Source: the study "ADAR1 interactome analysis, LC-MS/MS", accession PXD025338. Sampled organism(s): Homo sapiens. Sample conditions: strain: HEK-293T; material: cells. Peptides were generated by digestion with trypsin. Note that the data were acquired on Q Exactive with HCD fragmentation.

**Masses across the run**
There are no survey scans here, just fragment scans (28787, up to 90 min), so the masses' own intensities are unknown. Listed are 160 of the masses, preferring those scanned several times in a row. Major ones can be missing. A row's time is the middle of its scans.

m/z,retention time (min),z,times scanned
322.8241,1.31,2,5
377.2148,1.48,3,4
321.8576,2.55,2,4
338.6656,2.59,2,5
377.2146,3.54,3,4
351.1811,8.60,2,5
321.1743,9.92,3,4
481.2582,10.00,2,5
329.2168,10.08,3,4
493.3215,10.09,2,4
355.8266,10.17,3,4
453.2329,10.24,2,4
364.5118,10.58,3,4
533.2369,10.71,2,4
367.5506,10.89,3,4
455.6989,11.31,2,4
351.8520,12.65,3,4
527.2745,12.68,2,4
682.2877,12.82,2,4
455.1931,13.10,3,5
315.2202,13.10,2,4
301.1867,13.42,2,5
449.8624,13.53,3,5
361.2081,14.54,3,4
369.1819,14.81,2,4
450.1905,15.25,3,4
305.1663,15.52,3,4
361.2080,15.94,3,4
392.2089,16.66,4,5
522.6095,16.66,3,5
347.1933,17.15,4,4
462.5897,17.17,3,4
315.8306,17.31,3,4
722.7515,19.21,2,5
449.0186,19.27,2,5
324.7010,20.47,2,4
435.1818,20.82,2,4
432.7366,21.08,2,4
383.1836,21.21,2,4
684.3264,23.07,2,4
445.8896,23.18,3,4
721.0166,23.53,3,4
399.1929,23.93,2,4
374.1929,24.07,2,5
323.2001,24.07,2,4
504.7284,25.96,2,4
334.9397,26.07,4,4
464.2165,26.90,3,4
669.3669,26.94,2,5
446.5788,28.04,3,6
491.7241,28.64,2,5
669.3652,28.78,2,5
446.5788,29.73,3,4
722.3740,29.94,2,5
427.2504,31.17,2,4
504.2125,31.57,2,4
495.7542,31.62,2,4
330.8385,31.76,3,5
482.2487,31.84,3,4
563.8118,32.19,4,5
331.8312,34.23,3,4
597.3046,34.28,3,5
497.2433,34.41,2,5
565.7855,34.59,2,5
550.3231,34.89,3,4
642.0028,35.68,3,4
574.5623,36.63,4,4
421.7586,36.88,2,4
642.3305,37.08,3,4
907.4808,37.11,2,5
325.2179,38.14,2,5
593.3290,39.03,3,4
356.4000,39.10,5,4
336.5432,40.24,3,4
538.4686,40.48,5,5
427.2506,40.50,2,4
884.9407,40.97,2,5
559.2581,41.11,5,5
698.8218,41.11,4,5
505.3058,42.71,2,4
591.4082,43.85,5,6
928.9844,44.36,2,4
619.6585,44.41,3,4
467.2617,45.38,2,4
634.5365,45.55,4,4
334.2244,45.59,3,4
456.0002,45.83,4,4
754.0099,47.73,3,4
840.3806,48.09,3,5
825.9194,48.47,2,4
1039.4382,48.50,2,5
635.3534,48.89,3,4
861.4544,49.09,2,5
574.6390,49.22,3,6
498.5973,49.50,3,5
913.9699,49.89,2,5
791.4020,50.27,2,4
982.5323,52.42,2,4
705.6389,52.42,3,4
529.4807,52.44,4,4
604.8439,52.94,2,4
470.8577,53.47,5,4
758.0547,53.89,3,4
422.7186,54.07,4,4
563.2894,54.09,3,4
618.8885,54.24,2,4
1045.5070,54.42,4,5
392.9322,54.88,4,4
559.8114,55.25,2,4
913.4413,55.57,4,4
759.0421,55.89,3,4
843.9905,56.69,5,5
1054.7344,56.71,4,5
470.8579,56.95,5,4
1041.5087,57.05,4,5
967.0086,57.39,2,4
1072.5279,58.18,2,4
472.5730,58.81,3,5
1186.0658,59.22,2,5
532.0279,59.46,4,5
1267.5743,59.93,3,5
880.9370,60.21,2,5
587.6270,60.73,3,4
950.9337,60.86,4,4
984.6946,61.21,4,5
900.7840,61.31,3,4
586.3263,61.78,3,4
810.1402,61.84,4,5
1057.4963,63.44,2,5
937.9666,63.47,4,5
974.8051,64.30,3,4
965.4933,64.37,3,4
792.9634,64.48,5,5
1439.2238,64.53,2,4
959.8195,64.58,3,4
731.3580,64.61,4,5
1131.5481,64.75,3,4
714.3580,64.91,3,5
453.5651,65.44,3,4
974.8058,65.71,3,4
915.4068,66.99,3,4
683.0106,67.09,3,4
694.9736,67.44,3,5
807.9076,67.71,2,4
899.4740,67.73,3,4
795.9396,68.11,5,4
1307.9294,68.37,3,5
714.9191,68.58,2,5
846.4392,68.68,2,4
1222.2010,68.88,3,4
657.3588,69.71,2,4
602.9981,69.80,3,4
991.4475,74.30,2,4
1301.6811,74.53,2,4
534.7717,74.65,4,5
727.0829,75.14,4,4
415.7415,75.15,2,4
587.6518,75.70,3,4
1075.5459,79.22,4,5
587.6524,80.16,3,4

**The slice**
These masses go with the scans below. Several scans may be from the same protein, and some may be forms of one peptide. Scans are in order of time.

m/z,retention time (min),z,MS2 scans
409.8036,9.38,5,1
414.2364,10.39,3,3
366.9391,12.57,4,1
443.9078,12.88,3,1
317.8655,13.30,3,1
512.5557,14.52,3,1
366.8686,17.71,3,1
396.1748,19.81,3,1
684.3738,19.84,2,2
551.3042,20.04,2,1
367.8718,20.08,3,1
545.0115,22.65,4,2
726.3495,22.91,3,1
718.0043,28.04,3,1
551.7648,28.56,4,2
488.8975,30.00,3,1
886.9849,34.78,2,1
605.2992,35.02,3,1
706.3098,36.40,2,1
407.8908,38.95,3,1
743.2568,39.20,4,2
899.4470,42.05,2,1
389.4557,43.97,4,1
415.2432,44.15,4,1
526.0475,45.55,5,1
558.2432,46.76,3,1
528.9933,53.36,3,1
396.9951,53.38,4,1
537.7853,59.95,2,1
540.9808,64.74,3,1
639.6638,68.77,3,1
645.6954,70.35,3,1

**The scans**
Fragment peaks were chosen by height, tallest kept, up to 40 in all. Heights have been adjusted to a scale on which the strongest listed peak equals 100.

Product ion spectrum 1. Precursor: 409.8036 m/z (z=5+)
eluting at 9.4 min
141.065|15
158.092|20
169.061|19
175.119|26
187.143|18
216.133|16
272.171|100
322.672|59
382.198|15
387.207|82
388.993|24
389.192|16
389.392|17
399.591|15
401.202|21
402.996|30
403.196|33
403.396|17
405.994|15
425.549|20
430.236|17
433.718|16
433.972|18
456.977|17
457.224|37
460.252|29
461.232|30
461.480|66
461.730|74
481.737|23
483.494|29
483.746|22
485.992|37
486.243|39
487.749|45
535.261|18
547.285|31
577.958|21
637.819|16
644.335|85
Fragment matches: 175.119 y1 +R | 272.171 y2 +P | 460.252 y4 +ST | 547.285 y5 +S | 644.335 y6 +P | 322.672 y6^2 | 430.236 y8^2 +SK | 487.749 y9^2 +D | 387.207 y11^3 +GK | 637.819 y12^2 +N(+0.98) | 425.549 y12^3 | 535.261 y15^3 +SNQ | 577.958 y16^3 +K | 169.061 b2-17 | 158.092 a2 | 216.133 int(KS)
Best match: NAQKSNQN(+0.98)GKDSKPSSTPR
P(correct): 0.90

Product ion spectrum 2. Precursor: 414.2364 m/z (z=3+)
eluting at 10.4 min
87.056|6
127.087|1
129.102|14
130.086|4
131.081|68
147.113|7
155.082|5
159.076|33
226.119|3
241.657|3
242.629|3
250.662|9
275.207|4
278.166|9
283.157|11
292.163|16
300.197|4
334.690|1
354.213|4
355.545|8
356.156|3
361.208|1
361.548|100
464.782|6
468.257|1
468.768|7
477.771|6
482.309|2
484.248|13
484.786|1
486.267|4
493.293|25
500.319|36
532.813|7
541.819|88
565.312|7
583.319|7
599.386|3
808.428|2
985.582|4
Fragment matches: 147.113 y1 +K | 275.207 y2 +K | 500.319 y4 +PQ | 250.662 y4^2 | 599.386 y5 +V | 300.197 y5^2 | 464.782 y9^2 | 985.582 y10 +G | 493.293 y10^2 | 541.819 y11^2 +P | 361.548 y11^3 | 159.076 b2 +SA | 129.102 y1-18 | 130.086 y1-17 | 482.309 y4-18 | 532.813 y11-18^2 | 131.081 a2 | 127.087 int(PG-28) | 155.082 int(PG) | 226.119 int(PQ) | 354.213 int(PQK) | 356.156 int(PGGGS) | 484.248 int(PGGGSK)
Best match: SAPGGGSKVPQKK
P(correct): 0.90

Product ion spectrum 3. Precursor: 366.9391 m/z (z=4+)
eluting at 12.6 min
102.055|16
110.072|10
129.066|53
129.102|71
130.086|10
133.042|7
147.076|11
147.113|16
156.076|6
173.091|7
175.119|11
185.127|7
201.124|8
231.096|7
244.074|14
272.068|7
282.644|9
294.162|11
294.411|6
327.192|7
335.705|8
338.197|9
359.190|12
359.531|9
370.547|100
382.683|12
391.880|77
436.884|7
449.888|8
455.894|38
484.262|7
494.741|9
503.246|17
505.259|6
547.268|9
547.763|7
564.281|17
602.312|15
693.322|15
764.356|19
Fragment matches: 147.113 y1 +K | 564.281 y4 +C(+57.02)KE | 282.644 y4^2 | 693.322 y5 +E | 764.356 y6 +A | 382.683 y6^2 | 547.268 y9^2 +TEV | 436.884 y11^3 +SK | 455.894 y12^3 +G | 602.312 b6 | 130.086 y1-17 | 129.102 a2 | 359.190 int(KTE) | 102.055 imm E | 133.042 imm C(cam)
Best match: VGSKTEVAEC(+57.02)KEK
P(correct): 0.99

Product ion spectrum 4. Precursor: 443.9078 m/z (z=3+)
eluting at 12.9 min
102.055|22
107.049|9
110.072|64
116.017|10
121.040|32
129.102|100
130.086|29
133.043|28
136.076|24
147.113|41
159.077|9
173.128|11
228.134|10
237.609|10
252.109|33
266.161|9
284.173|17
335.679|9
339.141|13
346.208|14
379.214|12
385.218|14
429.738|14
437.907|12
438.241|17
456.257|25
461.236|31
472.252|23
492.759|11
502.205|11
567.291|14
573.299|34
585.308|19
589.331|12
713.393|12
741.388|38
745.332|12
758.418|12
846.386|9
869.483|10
Fragment matches: 147.113 y1 +K | 346.208 y3 +AQ | 461.236 y4 +N(+0.98) | 589.331 y5 +K | 379.214 y7^2 +PA | 429.738 y8^2 +T | 472.252 b4 | 573.299 b5 +T | 335.679 b6^2 +P | 741.388 b7 +A | 869.483 b8 +K | 492.759 b9^2 +N(+0.98) | 129.102 y1-18 | 130.086 y1-17 | 173.128 a2 | 713.393 a7 | 437.907 p-18^3 | 385.218 int(IRD) | 438.241 p-18^3 isotope
Best match: SIRDTPAKN(+0.98)AQK
P(correct): 0.98

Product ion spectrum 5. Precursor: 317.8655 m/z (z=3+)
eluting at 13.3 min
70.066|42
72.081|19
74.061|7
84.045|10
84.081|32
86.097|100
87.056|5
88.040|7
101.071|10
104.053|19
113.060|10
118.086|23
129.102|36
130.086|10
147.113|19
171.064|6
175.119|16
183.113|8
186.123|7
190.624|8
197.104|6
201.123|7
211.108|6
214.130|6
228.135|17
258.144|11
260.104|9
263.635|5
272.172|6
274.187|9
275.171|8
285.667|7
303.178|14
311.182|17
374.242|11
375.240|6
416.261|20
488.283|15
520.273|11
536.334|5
Fragment matches: 175.119 y1 +R | 303.178 y2 +Q | 416.261 y3 +L | 214.130 b2 +GR | 311.182 b3 +P | 536.334 b5 +PK | 197.104 b2-17 | 70.066 imm P | 84.045 imm Q-17 | 84.081 imm K-17 | 86.097 imm L/I | 101.071 imm Q
Best match: GRPPKLQR
P(correct): 0.99

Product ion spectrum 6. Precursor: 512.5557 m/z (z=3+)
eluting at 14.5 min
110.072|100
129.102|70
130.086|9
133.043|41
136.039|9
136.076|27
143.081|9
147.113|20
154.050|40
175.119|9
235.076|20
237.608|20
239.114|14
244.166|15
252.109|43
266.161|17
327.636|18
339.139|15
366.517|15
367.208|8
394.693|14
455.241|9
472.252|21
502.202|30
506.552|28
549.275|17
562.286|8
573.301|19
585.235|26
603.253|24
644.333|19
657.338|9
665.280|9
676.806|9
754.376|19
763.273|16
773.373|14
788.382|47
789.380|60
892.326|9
Fragment matches: 472.252 y4 | 573.301 y5 +T | 644.333 y6 +A | 773.373 y7 +E | 252.109 b2 +HN | 339.139 b3 +S | 502.202 b4 +Y | 603.253 b5 +T | 763.273 b6 +C(+57.02) | 892.326 b7 +E | 665.280 b11^2 | 585.235 b5-18 | 506.552 p-18^3 | 239.114 int(TH) | 266.161 int(HK) | 367.208 int(THK) | 110.072 imm H | 133.043 imm C(cam) | 136.076 imm Y
Best match: HNSYTC(+57.02)EATHKTS
P(correct): 0.99

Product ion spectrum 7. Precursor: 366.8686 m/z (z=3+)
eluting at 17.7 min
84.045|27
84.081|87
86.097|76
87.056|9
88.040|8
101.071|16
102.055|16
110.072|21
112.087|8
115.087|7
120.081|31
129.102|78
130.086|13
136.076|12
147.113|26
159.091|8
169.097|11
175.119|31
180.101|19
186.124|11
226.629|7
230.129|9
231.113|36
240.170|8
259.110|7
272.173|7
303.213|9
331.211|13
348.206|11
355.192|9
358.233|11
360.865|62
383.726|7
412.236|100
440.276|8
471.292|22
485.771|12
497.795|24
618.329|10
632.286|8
Fragment matches: 175.119 y1 +R | 348.206 y5^2 | 383.726 y6^2 +A | 412.236 y7^2 +G | 485.771 y8^2 +F | 259.110 b2-17 | 101.071 a1 | 360.865 p-18^3 | 84.045 imm Q-17 | 110.072 imm H | 112.087 imm R-17 | 120.081 imm F
Best match: QFGAQVHRR
P(correct): 0.99

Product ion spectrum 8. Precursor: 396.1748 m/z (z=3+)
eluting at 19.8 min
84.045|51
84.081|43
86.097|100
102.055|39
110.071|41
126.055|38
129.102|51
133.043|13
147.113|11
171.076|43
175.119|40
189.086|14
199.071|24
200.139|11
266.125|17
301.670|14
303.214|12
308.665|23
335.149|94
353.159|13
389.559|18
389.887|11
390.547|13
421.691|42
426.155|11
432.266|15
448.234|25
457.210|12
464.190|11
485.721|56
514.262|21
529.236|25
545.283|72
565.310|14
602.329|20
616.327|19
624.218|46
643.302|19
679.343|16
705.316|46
Fragment matches: 175.119 y1 +R | 335.149 y2 +C(+57.02) | 448.234 y3 +L | 545.283 y4 +P | 705.316 y5 +C(+57.02) | 353.159 y5^2 | 421.691 y6^2 +H | 457.210 y7^2 +A | 485.721 y8^2 +G | 529.236 y9^2 +S | 199.071 b2-18 | 464.190 b5-18 | 624.218 b6-18 | 102.055 a1 | 189.086 a2 | 266.125 int(GAH) | 426.155 int(GAHC(+57.02)) | 84.045 imm E-18 | 86.097 imm L/I | 110.071 imm H | 133.043 imm C(cam)
Best match: ESGAHC(+57.02)PLC(+57.02)R
P(correct): 0.99

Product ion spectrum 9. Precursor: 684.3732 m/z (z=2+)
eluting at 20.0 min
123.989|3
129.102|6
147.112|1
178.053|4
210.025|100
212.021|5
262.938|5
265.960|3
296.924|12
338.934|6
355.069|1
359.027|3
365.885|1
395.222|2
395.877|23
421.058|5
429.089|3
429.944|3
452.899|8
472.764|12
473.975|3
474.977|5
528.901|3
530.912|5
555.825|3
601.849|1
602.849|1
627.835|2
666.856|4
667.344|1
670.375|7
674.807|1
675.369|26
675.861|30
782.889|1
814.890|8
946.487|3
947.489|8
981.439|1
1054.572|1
Fragment matches: none made
Best match: unassigned

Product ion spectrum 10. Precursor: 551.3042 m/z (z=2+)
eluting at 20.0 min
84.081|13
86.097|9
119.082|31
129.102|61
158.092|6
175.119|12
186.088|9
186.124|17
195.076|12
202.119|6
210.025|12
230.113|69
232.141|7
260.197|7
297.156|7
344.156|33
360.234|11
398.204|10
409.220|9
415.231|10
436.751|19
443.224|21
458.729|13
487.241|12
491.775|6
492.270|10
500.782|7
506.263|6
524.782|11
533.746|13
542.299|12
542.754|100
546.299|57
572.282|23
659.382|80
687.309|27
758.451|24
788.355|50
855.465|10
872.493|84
Fragment matches: 175.119 y1 +R | 232.141 y2 +G | 360.234 y3 +K | 546.299 y5 +GE | 659.382 y6 +L | 758.451 y7 +V | 872.493 y8 +N | 436.751 y8^2 | 500.782 y9^2 +Q | 230.113 b2 +TQ | 344.156 b3 +N | 443.224 b4 +V | 158.092 y1-17 | 855.465 y8-17 | 491.775 y9-18^2 | 492.270 y9-17^2 | 202.119 a2 | 415.231 a4 | 542.299 p-18^2 | 186.124 int(KG) | 84.081 imm K-17 | 86.097 imm L/I
Best match: TQNVLGEKGR
P(correct): 0.99

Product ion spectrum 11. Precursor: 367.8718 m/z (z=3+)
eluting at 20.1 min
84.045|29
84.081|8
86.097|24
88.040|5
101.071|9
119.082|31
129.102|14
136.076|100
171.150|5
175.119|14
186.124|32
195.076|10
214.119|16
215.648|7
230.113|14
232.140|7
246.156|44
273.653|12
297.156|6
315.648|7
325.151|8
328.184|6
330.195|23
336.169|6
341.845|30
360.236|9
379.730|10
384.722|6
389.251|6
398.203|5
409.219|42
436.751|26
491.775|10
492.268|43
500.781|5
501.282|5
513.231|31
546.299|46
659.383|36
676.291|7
The same neutral mass as scan 10, in a different charge state and at about the same time. Shared peaks include that scan's b2, y1, y2, y3, y5, y6, y8^2 and y9^2.
Fragment matches: 175.119 y1 +R | 232.140 y2 +G | 360.236 y3 +K | 546.299 y5 +GE | 273.653 y5^2 | 659.383 y6 +L | 330.195 y6^2 | 379.730 y7^2 +V | 436.751 y8^2 +N | 500.781 y9^2 +Q | 230.113 b2 +TQ | 491.775 y9-18^2 | 492.268 y9-17^2 | 84.045 imm E-18 | 84.081 imm K-17 | 86.097 imm L/I | 101.071 imm Q | 501.282 y9^2 isotope
Best match: TQNVLGEKGR
P(correct): 0.99

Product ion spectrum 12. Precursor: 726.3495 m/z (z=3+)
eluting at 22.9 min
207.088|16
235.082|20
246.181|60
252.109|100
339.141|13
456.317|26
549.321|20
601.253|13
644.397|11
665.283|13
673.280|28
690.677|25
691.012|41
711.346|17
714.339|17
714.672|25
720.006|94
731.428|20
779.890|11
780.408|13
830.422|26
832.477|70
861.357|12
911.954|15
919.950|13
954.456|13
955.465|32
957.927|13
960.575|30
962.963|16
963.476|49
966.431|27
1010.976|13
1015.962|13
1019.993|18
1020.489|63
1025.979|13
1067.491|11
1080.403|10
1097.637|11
Fragment matches: none made
Best match: no reliable match

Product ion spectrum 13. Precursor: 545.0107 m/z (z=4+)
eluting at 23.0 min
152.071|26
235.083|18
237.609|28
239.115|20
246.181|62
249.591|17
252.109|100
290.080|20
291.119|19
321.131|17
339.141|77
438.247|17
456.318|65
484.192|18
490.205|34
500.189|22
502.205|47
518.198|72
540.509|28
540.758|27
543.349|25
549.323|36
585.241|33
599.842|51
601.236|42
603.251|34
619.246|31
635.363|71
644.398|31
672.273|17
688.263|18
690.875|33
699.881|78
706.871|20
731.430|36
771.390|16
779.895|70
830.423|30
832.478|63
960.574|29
Fragment matches: none made
Best match: no peptide assigned

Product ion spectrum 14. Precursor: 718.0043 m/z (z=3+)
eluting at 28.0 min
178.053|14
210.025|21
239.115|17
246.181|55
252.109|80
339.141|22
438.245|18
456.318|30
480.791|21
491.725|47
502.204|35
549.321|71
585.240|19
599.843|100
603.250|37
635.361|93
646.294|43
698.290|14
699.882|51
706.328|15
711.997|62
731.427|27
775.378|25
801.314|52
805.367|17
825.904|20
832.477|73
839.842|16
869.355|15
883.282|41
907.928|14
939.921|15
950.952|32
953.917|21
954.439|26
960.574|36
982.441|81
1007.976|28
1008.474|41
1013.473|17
Relative to scan 6, the neutral mass is about 616.35 Da heavier. Recurring here: that scan's b2, b3, b4 and b5.
Fragment matches: 246.181 y2 +VK | 456.318 y4 +PI | 731.427 y7 +STS | 832.477 y8 +T | 960.574 y9 +K | 480.791 y9^2 | 549.321 y10^2 +H | 599.843 y11^2 +T | 635.361 y12^2 +A | 699.882 y13^2 +E | 775.378 y14^2 +C(+47.98) | 825.904 y15^2 +T | 950.952 y17^2 +SY | 1007.976 y18^2 +N | 252.109 b2 +HN | 339.141 b3 +S | 502.204 b4 +Y | 603.250 b5 +T | 883.282 b7 +C(+47.98)E | 953.917 b17^2 | 585.240 b5-18 | 839.842 b15-18^2 | 711.997 p-18^3 | 239.115 int(TH) | 438.245 int(ATHK) | 1008.474 y18^2 isotope
Best match: HNSYTC(+47.98)EATHKTSTSPIVK
P(correct): 0.90

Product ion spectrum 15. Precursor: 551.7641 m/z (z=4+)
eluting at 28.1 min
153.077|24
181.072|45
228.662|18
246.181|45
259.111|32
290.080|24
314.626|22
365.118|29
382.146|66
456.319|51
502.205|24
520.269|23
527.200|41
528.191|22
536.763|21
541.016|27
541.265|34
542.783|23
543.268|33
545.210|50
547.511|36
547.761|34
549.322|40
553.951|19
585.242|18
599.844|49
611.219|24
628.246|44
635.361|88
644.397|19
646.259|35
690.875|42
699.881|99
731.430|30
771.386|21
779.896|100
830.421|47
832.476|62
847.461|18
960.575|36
Relative to scan 14, the neutral mass is about 52.04 Da heavier. Recurring here: that scan's y4, y7, y8, y9, y10^2, y11^2, y12^2 and y13^2.
Fragment matches: 246.181 y2 +VK | 456.319 y4 +PI | 228.662 y4^2 | 644.397 y6 +TS | 731.430 y7 +S | 832.476 y8 +T | 960.575 y9 +K | 549.322 y10^2 +H | 599.844 y11^2 +T | 635.361 y12^2 +A | 699.881 y13^2 +E | 779.896 y14^2 +C(+57.02) | 520.269 y14^3 | 830.421 y15^2 +T | 553.951 y15^3 | 181.072 b1 +(+43.01)-H | 382.146 b3 +NS | 545.210 b4 +Y | 646.259 b5 +T | 690.875 y13-18^2 | 771.386 y14-17^2 | 365.118 b3-17 | 527.200 b4-18 | 628.246 b5-18 | 314.626 b5-18^2 | 153.077 a1 | 547.511 p-17^4 | 290.080 int(C(+57.02)E) | 547.761 p-17^4 isotope
Best match: (+43.01)-HNSYTC(+57.02)EATHKTSTSPIVK
P(correct): 0.90

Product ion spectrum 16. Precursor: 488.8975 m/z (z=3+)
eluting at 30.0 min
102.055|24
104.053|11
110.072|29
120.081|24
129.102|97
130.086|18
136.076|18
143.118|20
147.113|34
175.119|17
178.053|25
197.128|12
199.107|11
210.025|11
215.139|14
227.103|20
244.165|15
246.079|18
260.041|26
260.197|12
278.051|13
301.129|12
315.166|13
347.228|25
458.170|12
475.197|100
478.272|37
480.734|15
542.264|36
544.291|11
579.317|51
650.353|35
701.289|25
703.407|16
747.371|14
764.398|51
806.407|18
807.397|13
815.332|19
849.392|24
Fragment matches: 147.113 y1 +K | 260.197 y2 +L | 347.228 y3 +S | 478.272 y4 +M | 579.317 y5 +T | 650.353 y6 +A | 764.398 y7 +N | 315.166 b3 +KAD | 475.197 b4 +C(+57.02) | 701.289 b6 +PE | 815.332 b7 +N | 129.102 y1-18 | 130.086 y1-17 | 747.371 y7-17 | 458.170 b4-17 | 199.107 int(PE-28) | 227.103 int(PE) | 102.055 imm E | 104.053 imm M
Best match: KADC(+57.02)PENATMSLK
P(correct): 0.99

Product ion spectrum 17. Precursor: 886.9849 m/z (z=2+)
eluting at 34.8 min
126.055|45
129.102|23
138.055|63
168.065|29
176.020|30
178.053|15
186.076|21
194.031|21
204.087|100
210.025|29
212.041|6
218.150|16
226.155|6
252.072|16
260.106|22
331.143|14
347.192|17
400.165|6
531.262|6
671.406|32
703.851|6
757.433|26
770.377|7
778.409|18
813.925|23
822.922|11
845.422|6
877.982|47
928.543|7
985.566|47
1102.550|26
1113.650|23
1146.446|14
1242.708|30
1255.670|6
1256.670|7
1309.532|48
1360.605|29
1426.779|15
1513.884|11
Fragment matches: 218.150 y2 +AK | 347.192 y3 +E | 671.406 y6 +PKV | 928.543 y9 +GSL | 985.566 y10 +G | 1113.650 y11 +K | 1242.708 y12 +E | 757.433 y15^2 +ASI | 260.106 b2 +MQ | 331.143 b3 +A | 531.262 b5 +SI | 845.422 b8 +EKG | 1102.550 b11 +GSL | 1426.779 b14 +PKV | 778.409 b15^2 +E | 813.925 b16^2 +A | 129.102 y1-18 | 400.165 b4-18 | 770.377 b7-18 | 877.982 p-18^2 | 226.155 int(PK)
Best match: MQASIEKGGSLPKVEAK
P(correct): 0.99

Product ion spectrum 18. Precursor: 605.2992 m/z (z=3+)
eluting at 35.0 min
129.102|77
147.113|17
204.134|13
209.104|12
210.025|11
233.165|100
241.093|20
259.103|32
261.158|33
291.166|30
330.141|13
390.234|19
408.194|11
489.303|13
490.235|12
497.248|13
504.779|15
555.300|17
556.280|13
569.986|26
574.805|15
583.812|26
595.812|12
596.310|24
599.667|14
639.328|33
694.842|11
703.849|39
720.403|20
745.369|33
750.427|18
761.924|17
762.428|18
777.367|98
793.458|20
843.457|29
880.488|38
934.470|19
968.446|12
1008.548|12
Fragment matches: 147.113 y1 +K | 204.134 y2 +G | 291.166 y3 +S | 390.234 y4 +V | 489.303 y5 +V | 934.470 y9 | 595.812 y12^2 +GAK | 639.328 y13^2 +S | 703.849 y14^2 +E | 777.367 y15^2 +M(+15.99) | 261.158 b2 +FI | 408.194 b3 +M(+15.99) | 129.102 y1-18 | 694.842 y14-18^2 | 745.369 y15-64^2 | 233.165 a2
Best match: FIM(+15.99)ESGAKGC(+57.02)EVVVSGK
P(correct): 0.99

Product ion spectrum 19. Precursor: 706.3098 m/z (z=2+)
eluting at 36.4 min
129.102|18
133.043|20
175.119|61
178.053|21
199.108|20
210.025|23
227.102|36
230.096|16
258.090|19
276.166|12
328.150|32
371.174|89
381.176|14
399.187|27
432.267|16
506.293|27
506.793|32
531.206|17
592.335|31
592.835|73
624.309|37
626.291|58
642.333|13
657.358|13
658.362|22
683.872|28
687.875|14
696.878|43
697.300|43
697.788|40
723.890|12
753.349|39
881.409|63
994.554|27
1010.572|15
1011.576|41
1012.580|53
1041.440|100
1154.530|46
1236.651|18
Fragment matches: 175.119 y1 +R | 276.166 y2 +T | 624.309 y5 +SNF | 753.349 y6 +E | 881.409 y7 +Q | 1041.440 y8 +C(+57.02) | 1154.530 y9 +L | 626.291 y10^2 +P | 258.090 b2 +C(+57.02)P | 371.174 b3 +L | 531.206 b4 +C(+57.02) | 133.043 a1 | 230.096 a2 | 697.300 p-18^2 | 697.788 p-17^2
Best match: C(+57.02)PLC(+57.02)QESNFTR
P(correct): 0.99

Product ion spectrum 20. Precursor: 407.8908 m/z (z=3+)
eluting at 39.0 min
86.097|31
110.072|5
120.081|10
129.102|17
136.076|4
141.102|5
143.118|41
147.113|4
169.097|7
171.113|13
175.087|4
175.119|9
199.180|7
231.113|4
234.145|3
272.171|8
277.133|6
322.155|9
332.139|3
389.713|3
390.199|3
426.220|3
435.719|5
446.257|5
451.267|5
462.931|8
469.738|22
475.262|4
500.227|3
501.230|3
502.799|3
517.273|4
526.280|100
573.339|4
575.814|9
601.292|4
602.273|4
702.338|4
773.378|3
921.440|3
Fragment matches: 175.119 y1 +R | 451.267 y3 +LY | 426.220 y6^2 +ERD | 469.738 y7^2 +S | 526.280 y8^2 +L | 575.814 y9^2 +V | 171.113 b2 +AV | 921.440 y7-17 | 517.273 y8-18^2 | 143.118 a2 | 86.097 imm L/I | 136.076 imm Y
Best match: AVLSERDLYR
P(correct): 0.99

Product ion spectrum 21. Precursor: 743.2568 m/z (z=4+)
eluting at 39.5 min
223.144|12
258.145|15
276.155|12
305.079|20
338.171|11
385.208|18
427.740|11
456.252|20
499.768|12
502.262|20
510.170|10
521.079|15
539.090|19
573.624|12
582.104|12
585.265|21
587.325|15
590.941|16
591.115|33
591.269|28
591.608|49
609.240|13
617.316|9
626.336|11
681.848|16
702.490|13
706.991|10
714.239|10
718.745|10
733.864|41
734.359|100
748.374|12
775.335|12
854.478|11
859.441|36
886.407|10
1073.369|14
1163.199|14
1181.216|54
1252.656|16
Fragment matches: none made
Best match: not identified

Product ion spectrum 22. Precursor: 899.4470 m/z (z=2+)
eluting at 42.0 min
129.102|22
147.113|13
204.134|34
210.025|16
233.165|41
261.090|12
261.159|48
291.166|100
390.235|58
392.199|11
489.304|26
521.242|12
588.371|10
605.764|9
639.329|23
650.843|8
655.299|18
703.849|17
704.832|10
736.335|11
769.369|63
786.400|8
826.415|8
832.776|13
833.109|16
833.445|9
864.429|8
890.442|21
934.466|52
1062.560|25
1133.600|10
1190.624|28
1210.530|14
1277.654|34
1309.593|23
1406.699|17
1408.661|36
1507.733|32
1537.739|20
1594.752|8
Relative to scan 18, this peptide measures about 16.00 Da lighter. The peaks in common include that scan's y1, y2, y3, y4, y5, y9, y13^2 and y14^2. Moved by the same mass, divided by the ion's charge: that scan's b3 to 392.199, y15^2 to 769.369.
Fragment matches: 147.113 y1 +K | 204.134 y2 +G | 291.166 y3 +S | 390.235 y4 +V | 489.304 y5 +V | 588.371 y6 +V | 934.466 y9 +GC(+57.02)E | 1062.560 y10 +K | 1133.600 y11 +A | 1190.624 y12 +G | 1277.654 y13 +S | 639.329 y13^2 | 1406.699 y14 +E | 703.849 y14^2 | 1537.739 y15 +M | 769.369 y15^2 | 261.159 b2 +FI | 392.199 b3 +M | 521.242 b4 +E | 736.335 b7 +SGA | 864.429 b8 +K | 1210.530 b11 +GC(+57.02)E | 605.764 b11^2 | 1309.593 b12 +V | 655.299 b12^2 | 1408.661 b13 +V | 704.832 b13^2 | 1507.733 b14 +V | 1594.752 b15 +S | 129.102 y1-18 | 233.165 a2 | 890.442 p-18^2 | 261.090 int(ME)
Best match: FIMESGAKGC(+57.02)EVVVSGK
P(correct): 0.99

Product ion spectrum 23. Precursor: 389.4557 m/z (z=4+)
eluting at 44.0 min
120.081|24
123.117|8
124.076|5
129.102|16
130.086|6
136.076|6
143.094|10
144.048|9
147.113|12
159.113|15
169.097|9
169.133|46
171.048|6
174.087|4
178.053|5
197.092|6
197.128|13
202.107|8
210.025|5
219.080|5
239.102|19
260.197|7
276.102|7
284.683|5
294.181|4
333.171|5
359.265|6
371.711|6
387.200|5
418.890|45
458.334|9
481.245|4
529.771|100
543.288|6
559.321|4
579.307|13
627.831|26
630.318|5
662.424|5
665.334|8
Fragment matches: none made
Best match: none found

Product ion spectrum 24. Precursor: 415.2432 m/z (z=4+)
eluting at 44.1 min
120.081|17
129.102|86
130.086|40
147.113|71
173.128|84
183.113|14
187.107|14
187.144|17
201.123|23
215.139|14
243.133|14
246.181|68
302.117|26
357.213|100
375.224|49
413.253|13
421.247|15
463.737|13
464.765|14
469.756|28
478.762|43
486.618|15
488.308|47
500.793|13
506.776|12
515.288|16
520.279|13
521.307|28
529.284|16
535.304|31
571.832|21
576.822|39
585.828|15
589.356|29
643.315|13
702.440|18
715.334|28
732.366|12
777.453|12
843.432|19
Fragment matches: 147.113 y1 +K | 246.181 y2 +V | 375.224 y3 +E | 488.308 y4 +I | 589.356 y5 +T | 702.440 y6 +L | 486.618 y12^3 | 201.123 b2 +SI | 715.334 b6 | 843.432 b7 +K | 478.762 b8^2 +I | 535.304 b9^2 +L | 585.828 b10^2 +T | 129.102 y1-18 | 130.086 y1-17 | 357.213 y3-18 | 777.453 y13-17^2 | 183.113 b2-18 | 469.756 b8-18^2 | 576.822 b10-18^2 | 173.128 a2 | 187.144 int(LT-28) | 215.139 int(LT) | 243.133 int(IE)
Best match: SIRNEDKILTIEVK
P(correct): 0.99

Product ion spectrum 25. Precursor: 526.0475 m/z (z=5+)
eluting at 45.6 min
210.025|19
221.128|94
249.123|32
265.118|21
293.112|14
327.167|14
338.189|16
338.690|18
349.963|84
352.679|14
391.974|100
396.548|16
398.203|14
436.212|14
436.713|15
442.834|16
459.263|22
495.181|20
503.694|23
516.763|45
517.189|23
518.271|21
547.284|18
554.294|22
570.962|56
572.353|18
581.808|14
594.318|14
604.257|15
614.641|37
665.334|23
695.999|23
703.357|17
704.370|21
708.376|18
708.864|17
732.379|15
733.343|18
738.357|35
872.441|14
Fragment matches: 594.318 y9^2 | 396.548 y9^3 | 708.376 y11^2 +LD | 518.271 y12^3 +H | 547.284 y13^3 +S | 570.962 y14^3 +A | 614.641 y15^3 +M | 695.999 y17^3 +DE | 249.123 b2 +TF | 221.128 a2
Best match: TFYEDEMASHLDSKFHKEHFK
P(correct): 0.90

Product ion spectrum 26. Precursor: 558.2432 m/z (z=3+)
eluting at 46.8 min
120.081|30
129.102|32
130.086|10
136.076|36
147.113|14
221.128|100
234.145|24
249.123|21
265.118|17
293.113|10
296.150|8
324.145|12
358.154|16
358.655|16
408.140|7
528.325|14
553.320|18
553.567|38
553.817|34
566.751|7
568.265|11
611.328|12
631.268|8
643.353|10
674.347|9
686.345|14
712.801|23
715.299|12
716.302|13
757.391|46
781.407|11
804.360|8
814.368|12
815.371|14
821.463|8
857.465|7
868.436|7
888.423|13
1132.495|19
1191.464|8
Fragment matches: 147.113 y1 +K | 234.145 y2 +S | 686.345 y6 | 757.391 y7 +A | 888.423 y8 +M | 1132.495 y10 +DE | 566.751 y10^2 | 631.268 y11^2 +E | 712.801 y12^2 +Y | 249.123 b2 +TF | 129.102 y1-18 | 130.086 y1-17 | 221.128 a2 | 265.118 int(YE-28) | 293.113 int(YE) | 408.140 int(YED) | 120.081 imm F | 136.076 imm Y
Best match: TFYEDEMASHLDSK
P(correct): 0.99

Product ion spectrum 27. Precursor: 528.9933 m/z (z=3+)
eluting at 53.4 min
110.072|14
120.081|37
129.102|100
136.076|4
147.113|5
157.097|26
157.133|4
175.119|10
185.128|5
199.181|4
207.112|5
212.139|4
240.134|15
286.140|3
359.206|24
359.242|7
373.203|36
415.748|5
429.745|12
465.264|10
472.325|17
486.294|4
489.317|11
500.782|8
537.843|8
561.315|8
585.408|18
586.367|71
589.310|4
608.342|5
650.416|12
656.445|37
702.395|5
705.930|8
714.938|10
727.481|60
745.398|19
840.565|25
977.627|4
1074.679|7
Fragment matches: 175.119 y1 +R | 359.242 y3 +LA | 472.325 y4 +I | 585.408 y5 +L | 656.445 y6 +A | 727.481 y7 +A | 840.565 y8 +L | 977.627 y9 +H | 489.317 y9^2 | 1074.679 y10 +P | 537.843 y10^2 | 586.367 y11^2 +P | 650.416 y12^2 +K | 714.938 y13^2 +E | 157.097 b2 +GV | 286.140 b3 +E | 608.342 b6 +KPP | 745.398 b7 +H | 373.203 b7^2 | 429.745 b8^2 +L | 465.264 b9^2 +A | 500.782 b10^2 +A | 705.930 b14^2 | 129.102 a2 | 157.133 int(LA-28) | 185.128 int(LA) | 110.072 imm H
Best match: GVEKPPHLAALILAR
P(correct): 0.99

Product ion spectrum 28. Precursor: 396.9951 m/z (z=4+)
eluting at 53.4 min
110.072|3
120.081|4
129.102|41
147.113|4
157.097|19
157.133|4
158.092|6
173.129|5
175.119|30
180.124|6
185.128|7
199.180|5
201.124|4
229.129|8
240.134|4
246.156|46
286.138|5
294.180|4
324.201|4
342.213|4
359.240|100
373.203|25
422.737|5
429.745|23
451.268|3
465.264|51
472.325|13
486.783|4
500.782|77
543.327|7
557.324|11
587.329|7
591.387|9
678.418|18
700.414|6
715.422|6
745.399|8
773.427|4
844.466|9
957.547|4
The same neutral mass as scan 27, at another charge and at about the same time. The peaks in common include scan 27's b7, b7^2, b8^2, b9^2, b10^2, y1, y3 and y4.
Fragment matches: 175.119 y1 +R | 246.156 y2 +A | 359.240 y3 +L | 180.124 y3^2 | 472.325 y4 +I | 157.097 b2 +GV | 286.138 b3 +E | 745.399 b7 | 373.203 b7^2 | 429.745 b8^2 +L | 465.264 b9^2 +A | 500.782 b10^2 +A | 557.324 b11^2 +L | 158.092 y1-17 | 229.129 y2-17 | 342.213 y3-17 | 129.102 a2 | 157.133 int(LA-28) | 185.128 int(LA) | 587.329 int(PPHLAA) | 110.072 imm H
Best match: GVEKPPHLAALILAR
P(correct): 0.99

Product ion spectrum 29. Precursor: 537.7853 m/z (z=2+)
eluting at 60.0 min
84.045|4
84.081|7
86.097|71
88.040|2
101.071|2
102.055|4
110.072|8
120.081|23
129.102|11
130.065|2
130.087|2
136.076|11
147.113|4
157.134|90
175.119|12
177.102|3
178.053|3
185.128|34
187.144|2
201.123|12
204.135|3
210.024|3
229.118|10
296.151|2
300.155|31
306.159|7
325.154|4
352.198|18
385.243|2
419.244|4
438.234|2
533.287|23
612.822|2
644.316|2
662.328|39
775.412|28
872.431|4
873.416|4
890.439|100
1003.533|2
Fragment matches: 175.119 y1 +R | 306.159 y2 +M | 419.244 y3 +I | 533.287 y4 +N | 662.328 y5 +E | 775.412 y6 +L | 890.439 y7 +D | 1003.533 y8 +L | 185.128 b2 +AL | 300.155 b3 +D | 644.316 y5-18 | 872.431 y7-18 | 873.416 y7-17 | 157.134 a2 | 201.123 int(LD-28) | 229.118 int(LD) | 84.045 imm E-18 | 86.097 imm L/I | 88.040 imm D | 102.055 imm E
Best match: ALDLENIMR
P(correct): 0.99

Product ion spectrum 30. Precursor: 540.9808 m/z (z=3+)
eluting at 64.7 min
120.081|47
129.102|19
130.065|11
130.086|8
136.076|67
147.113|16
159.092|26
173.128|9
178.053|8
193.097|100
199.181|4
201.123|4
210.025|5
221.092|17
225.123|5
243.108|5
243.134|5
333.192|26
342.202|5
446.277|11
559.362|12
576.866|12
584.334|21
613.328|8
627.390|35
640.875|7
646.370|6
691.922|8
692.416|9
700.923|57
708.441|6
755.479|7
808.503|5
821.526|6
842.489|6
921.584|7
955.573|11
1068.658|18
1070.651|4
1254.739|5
Fragment matches: 147.113 y1 +K | 333.192 y2 +W | 446.277 y3 +L | 559.362 y4 +I | 755.479 y6 +PV | 576.866 y9^2 +LRQ | 627.390 y10^2 +T | 700.923 y11^2 +F | 221.092 b2 +GY | 129.102 y1-18 | 130.086 y1-17 | 691.922 y11-18^2 | 692.416 y11-17^2 | 193.097 a2 | 120.081 imm F | 136.076 imm Y | 159.092 imm W
Best match: GYFTLRQPVILWK
P(correct): 0.99

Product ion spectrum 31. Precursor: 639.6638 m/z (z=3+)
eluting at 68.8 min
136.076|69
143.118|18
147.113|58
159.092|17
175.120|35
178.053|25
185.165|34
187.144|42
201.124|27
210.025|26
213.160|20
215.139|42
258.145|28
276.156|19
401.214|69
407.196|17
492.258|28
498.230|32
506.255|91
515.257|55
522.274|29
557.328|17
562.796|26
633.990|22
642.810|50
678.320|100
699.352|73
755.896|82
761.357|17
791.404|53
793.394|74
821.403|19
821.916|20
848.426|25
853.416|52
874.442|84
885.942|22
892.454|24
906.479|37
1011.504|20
Fragment matches: 147.113 y1 +K | 276.156 y2 +E | 407.196 y3 +M | 793.394 y6 +C(+57.02)LL | 906.479 y7 +I | 522.274 y8^2 +H | 874.442 b8 | 1011.504 b9 +H | 506.255 b9^2 | 562.796 b10^2 +I | 642.810 b11^2 +C(+57.02) | 699.352 b12^2 +L | 755.896 b13^2 +L | 885.942 b15^2 +ME | 258.145 y2-18 | 633.990 p-17^3
Best match: GAIREFAEHIC(+57.02)LLMEK
P(correct): 0.99

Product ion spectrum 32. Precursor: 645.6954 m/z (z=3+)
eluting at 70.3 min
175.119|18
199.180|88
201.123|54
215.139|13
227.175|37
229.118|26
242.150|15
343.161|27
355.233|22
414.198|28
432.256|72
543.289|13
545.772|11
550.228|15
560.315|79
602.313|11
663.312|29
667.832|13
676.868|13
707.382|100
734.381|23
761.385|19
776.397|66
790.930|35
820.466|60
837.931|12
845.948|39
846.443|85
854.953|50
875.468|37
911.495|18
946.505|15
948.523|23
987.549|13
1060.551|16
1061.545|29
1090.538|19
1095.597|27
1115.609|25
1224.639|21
Fragment matches: 175.119 y1 +R | 432.256 y4 +GVT | 560.315 y5 +Q | 707.382 y6 +F | 820.466 y7 +L | 948.523 y8 +Q | 1095.597 y9 +F | 1224.639 y10 +E | 676.868 y11^2 +K | 734.381 y12^2 +D | 790.930 y13^2 +L | 854.953 y14^2 +Q | 911.495 y15^2 +L | 227.175 b2 +LL | 355.233 b3 +Q | 987.549 b8 | 1115.609 b9 +Q | 543.289 y5-17 | 845.948 y14-18^2 | 846.443 y14-17^2 | 199.180 a2 | 201.123 int(VT) | 242.150 int(LQ)
Best match: LLQLDKEFQLFQGVTR
P(correct): 0.99
Apparently also in the isolation window: DINAVLIDMER/2 at m/z 644.83, with 229.118 b2 | 343.161 b3 | 414.198 b4 | 550.228 y4 | 663.312 y5 | 776.397 y6 | 875.468 y7 | 946.505 y8 | 1060.551 y9

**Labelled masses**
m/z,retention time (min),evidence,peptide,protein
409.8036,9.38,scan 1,NAQKSNQN(+0.98)GKDSKPSSTPR,NPM1
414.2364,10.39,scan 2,SAPGGGSKVPQKK,NPM1
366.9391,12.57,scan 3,VGSKTEVAEC(+57.02)KEK,GTF3C4
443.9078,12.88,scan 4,SIRDTPAKN(+0.98)AQK,NPM1
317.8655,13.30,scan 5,GRPPKLQR,CMAS
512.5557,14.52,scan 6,HNSYTC(+57.02)EATHKTS,-
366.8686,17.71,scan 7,QFGAQVHRR,CMAS
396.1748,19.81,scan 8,ESGAHC(+57.02)PLC(+57.02)R,RNF138
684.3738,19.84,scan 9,no label,-
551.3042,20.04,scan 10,TQNVLGEKGR,RPS3
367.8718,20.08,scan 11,TQNVLGEKGR,RPS3
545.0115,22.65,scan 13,no label,-
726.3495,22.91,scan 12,no label,-
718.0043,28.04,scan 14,HNSYTC(+47.98)EATHKTSTSPIVK,-
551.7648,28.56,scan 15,(+43.01)-HNSYTC(+57.02)EATHKTSTSPIVK,-
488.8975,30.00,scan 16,KADC(+57.02)PENATMSLK,ISG20L2
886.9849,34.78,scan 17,MQASIEKGGSLPKVEAK,NPM1
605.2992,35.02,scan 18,FIM(+15.99)ESGAKGC(+57.02)EVVVSGK,RPS3
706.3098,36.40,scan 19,C(+57.02)PLC(+57.02)QESNFTR,RNF138
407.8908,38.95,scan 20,AVLSERDLYR,AKAP8L
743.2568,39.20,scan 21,no label,-
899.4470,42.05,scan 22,FIMESGAKGC(+57.02)EVVVSGK,RPS3
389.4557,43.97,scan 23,no label,-
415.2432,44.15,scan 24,SIRNEDKILTIEVK,DNAJB1
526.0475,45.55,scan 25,TFYEDEMASHLDSKFHKEHFK,AKAP8L
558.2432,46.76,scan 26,TFYEDEMASHLDSK,AKAP8L
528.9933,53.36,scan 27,GVEKPPHLAALILAR,CMAS
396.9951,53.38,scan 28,GVEKPPHLAALILAR,CMAS
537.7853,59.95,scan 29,ALDLENIMR,RNF138
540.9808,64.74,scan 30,GYFTLRQPVILWK,GTF3C4
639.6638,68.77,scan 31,GAIREFAEHIC(+57.02)LLMEK,CMAS
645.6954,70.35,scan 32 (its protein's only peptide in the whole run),LLQLDKEFQLFQGVTR,FTSJ1 (rests on one peptide)

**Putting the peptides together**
- Scans 1, 2, 4 and 17: 4 peptides of Nucleophosmin (NPM1, P06748). These scans cover residues 143-155, 195-221 and 251-267 of its 294 residues.
- Scans 3 and 30: 2 peptides of General transcription factor 3C polypeptide 4 (GTF3C4, Q9UKN8). These scans cover residues 120-132 and 352-364 of its 822 residues.
- Scans 5, 7, 27, 28 and 31: 4 peptides of N-acylneuraminate cytidylyltransferase (CMAS, Q8NFW8). These scans cover residues 22-29, 38-52, 103-111 and 412-427 of its 434 residues.
- Scans 8, 19 and 29: 3 peptides of E3 ubiquitin-protein ligase RNF138 (RNF138, Q8WVD3). These scans cover residues 49-58, 72-80 and 159-169 of its 245 residues.
- Scans 10, 11, 18 and 22: 2 peptides of Small ribosomal subunit protein uS3 (RPS3, P23396). These scans cover residues 55-64 and 125-141 of its 243 residues.
- Scans 20, 25 and 26: 3 peptides of A-kinase anchor protein 8-like (AKAP8L, Q9ULX6). These scans cover residues 132-141 and 398-418 of its 646 residues.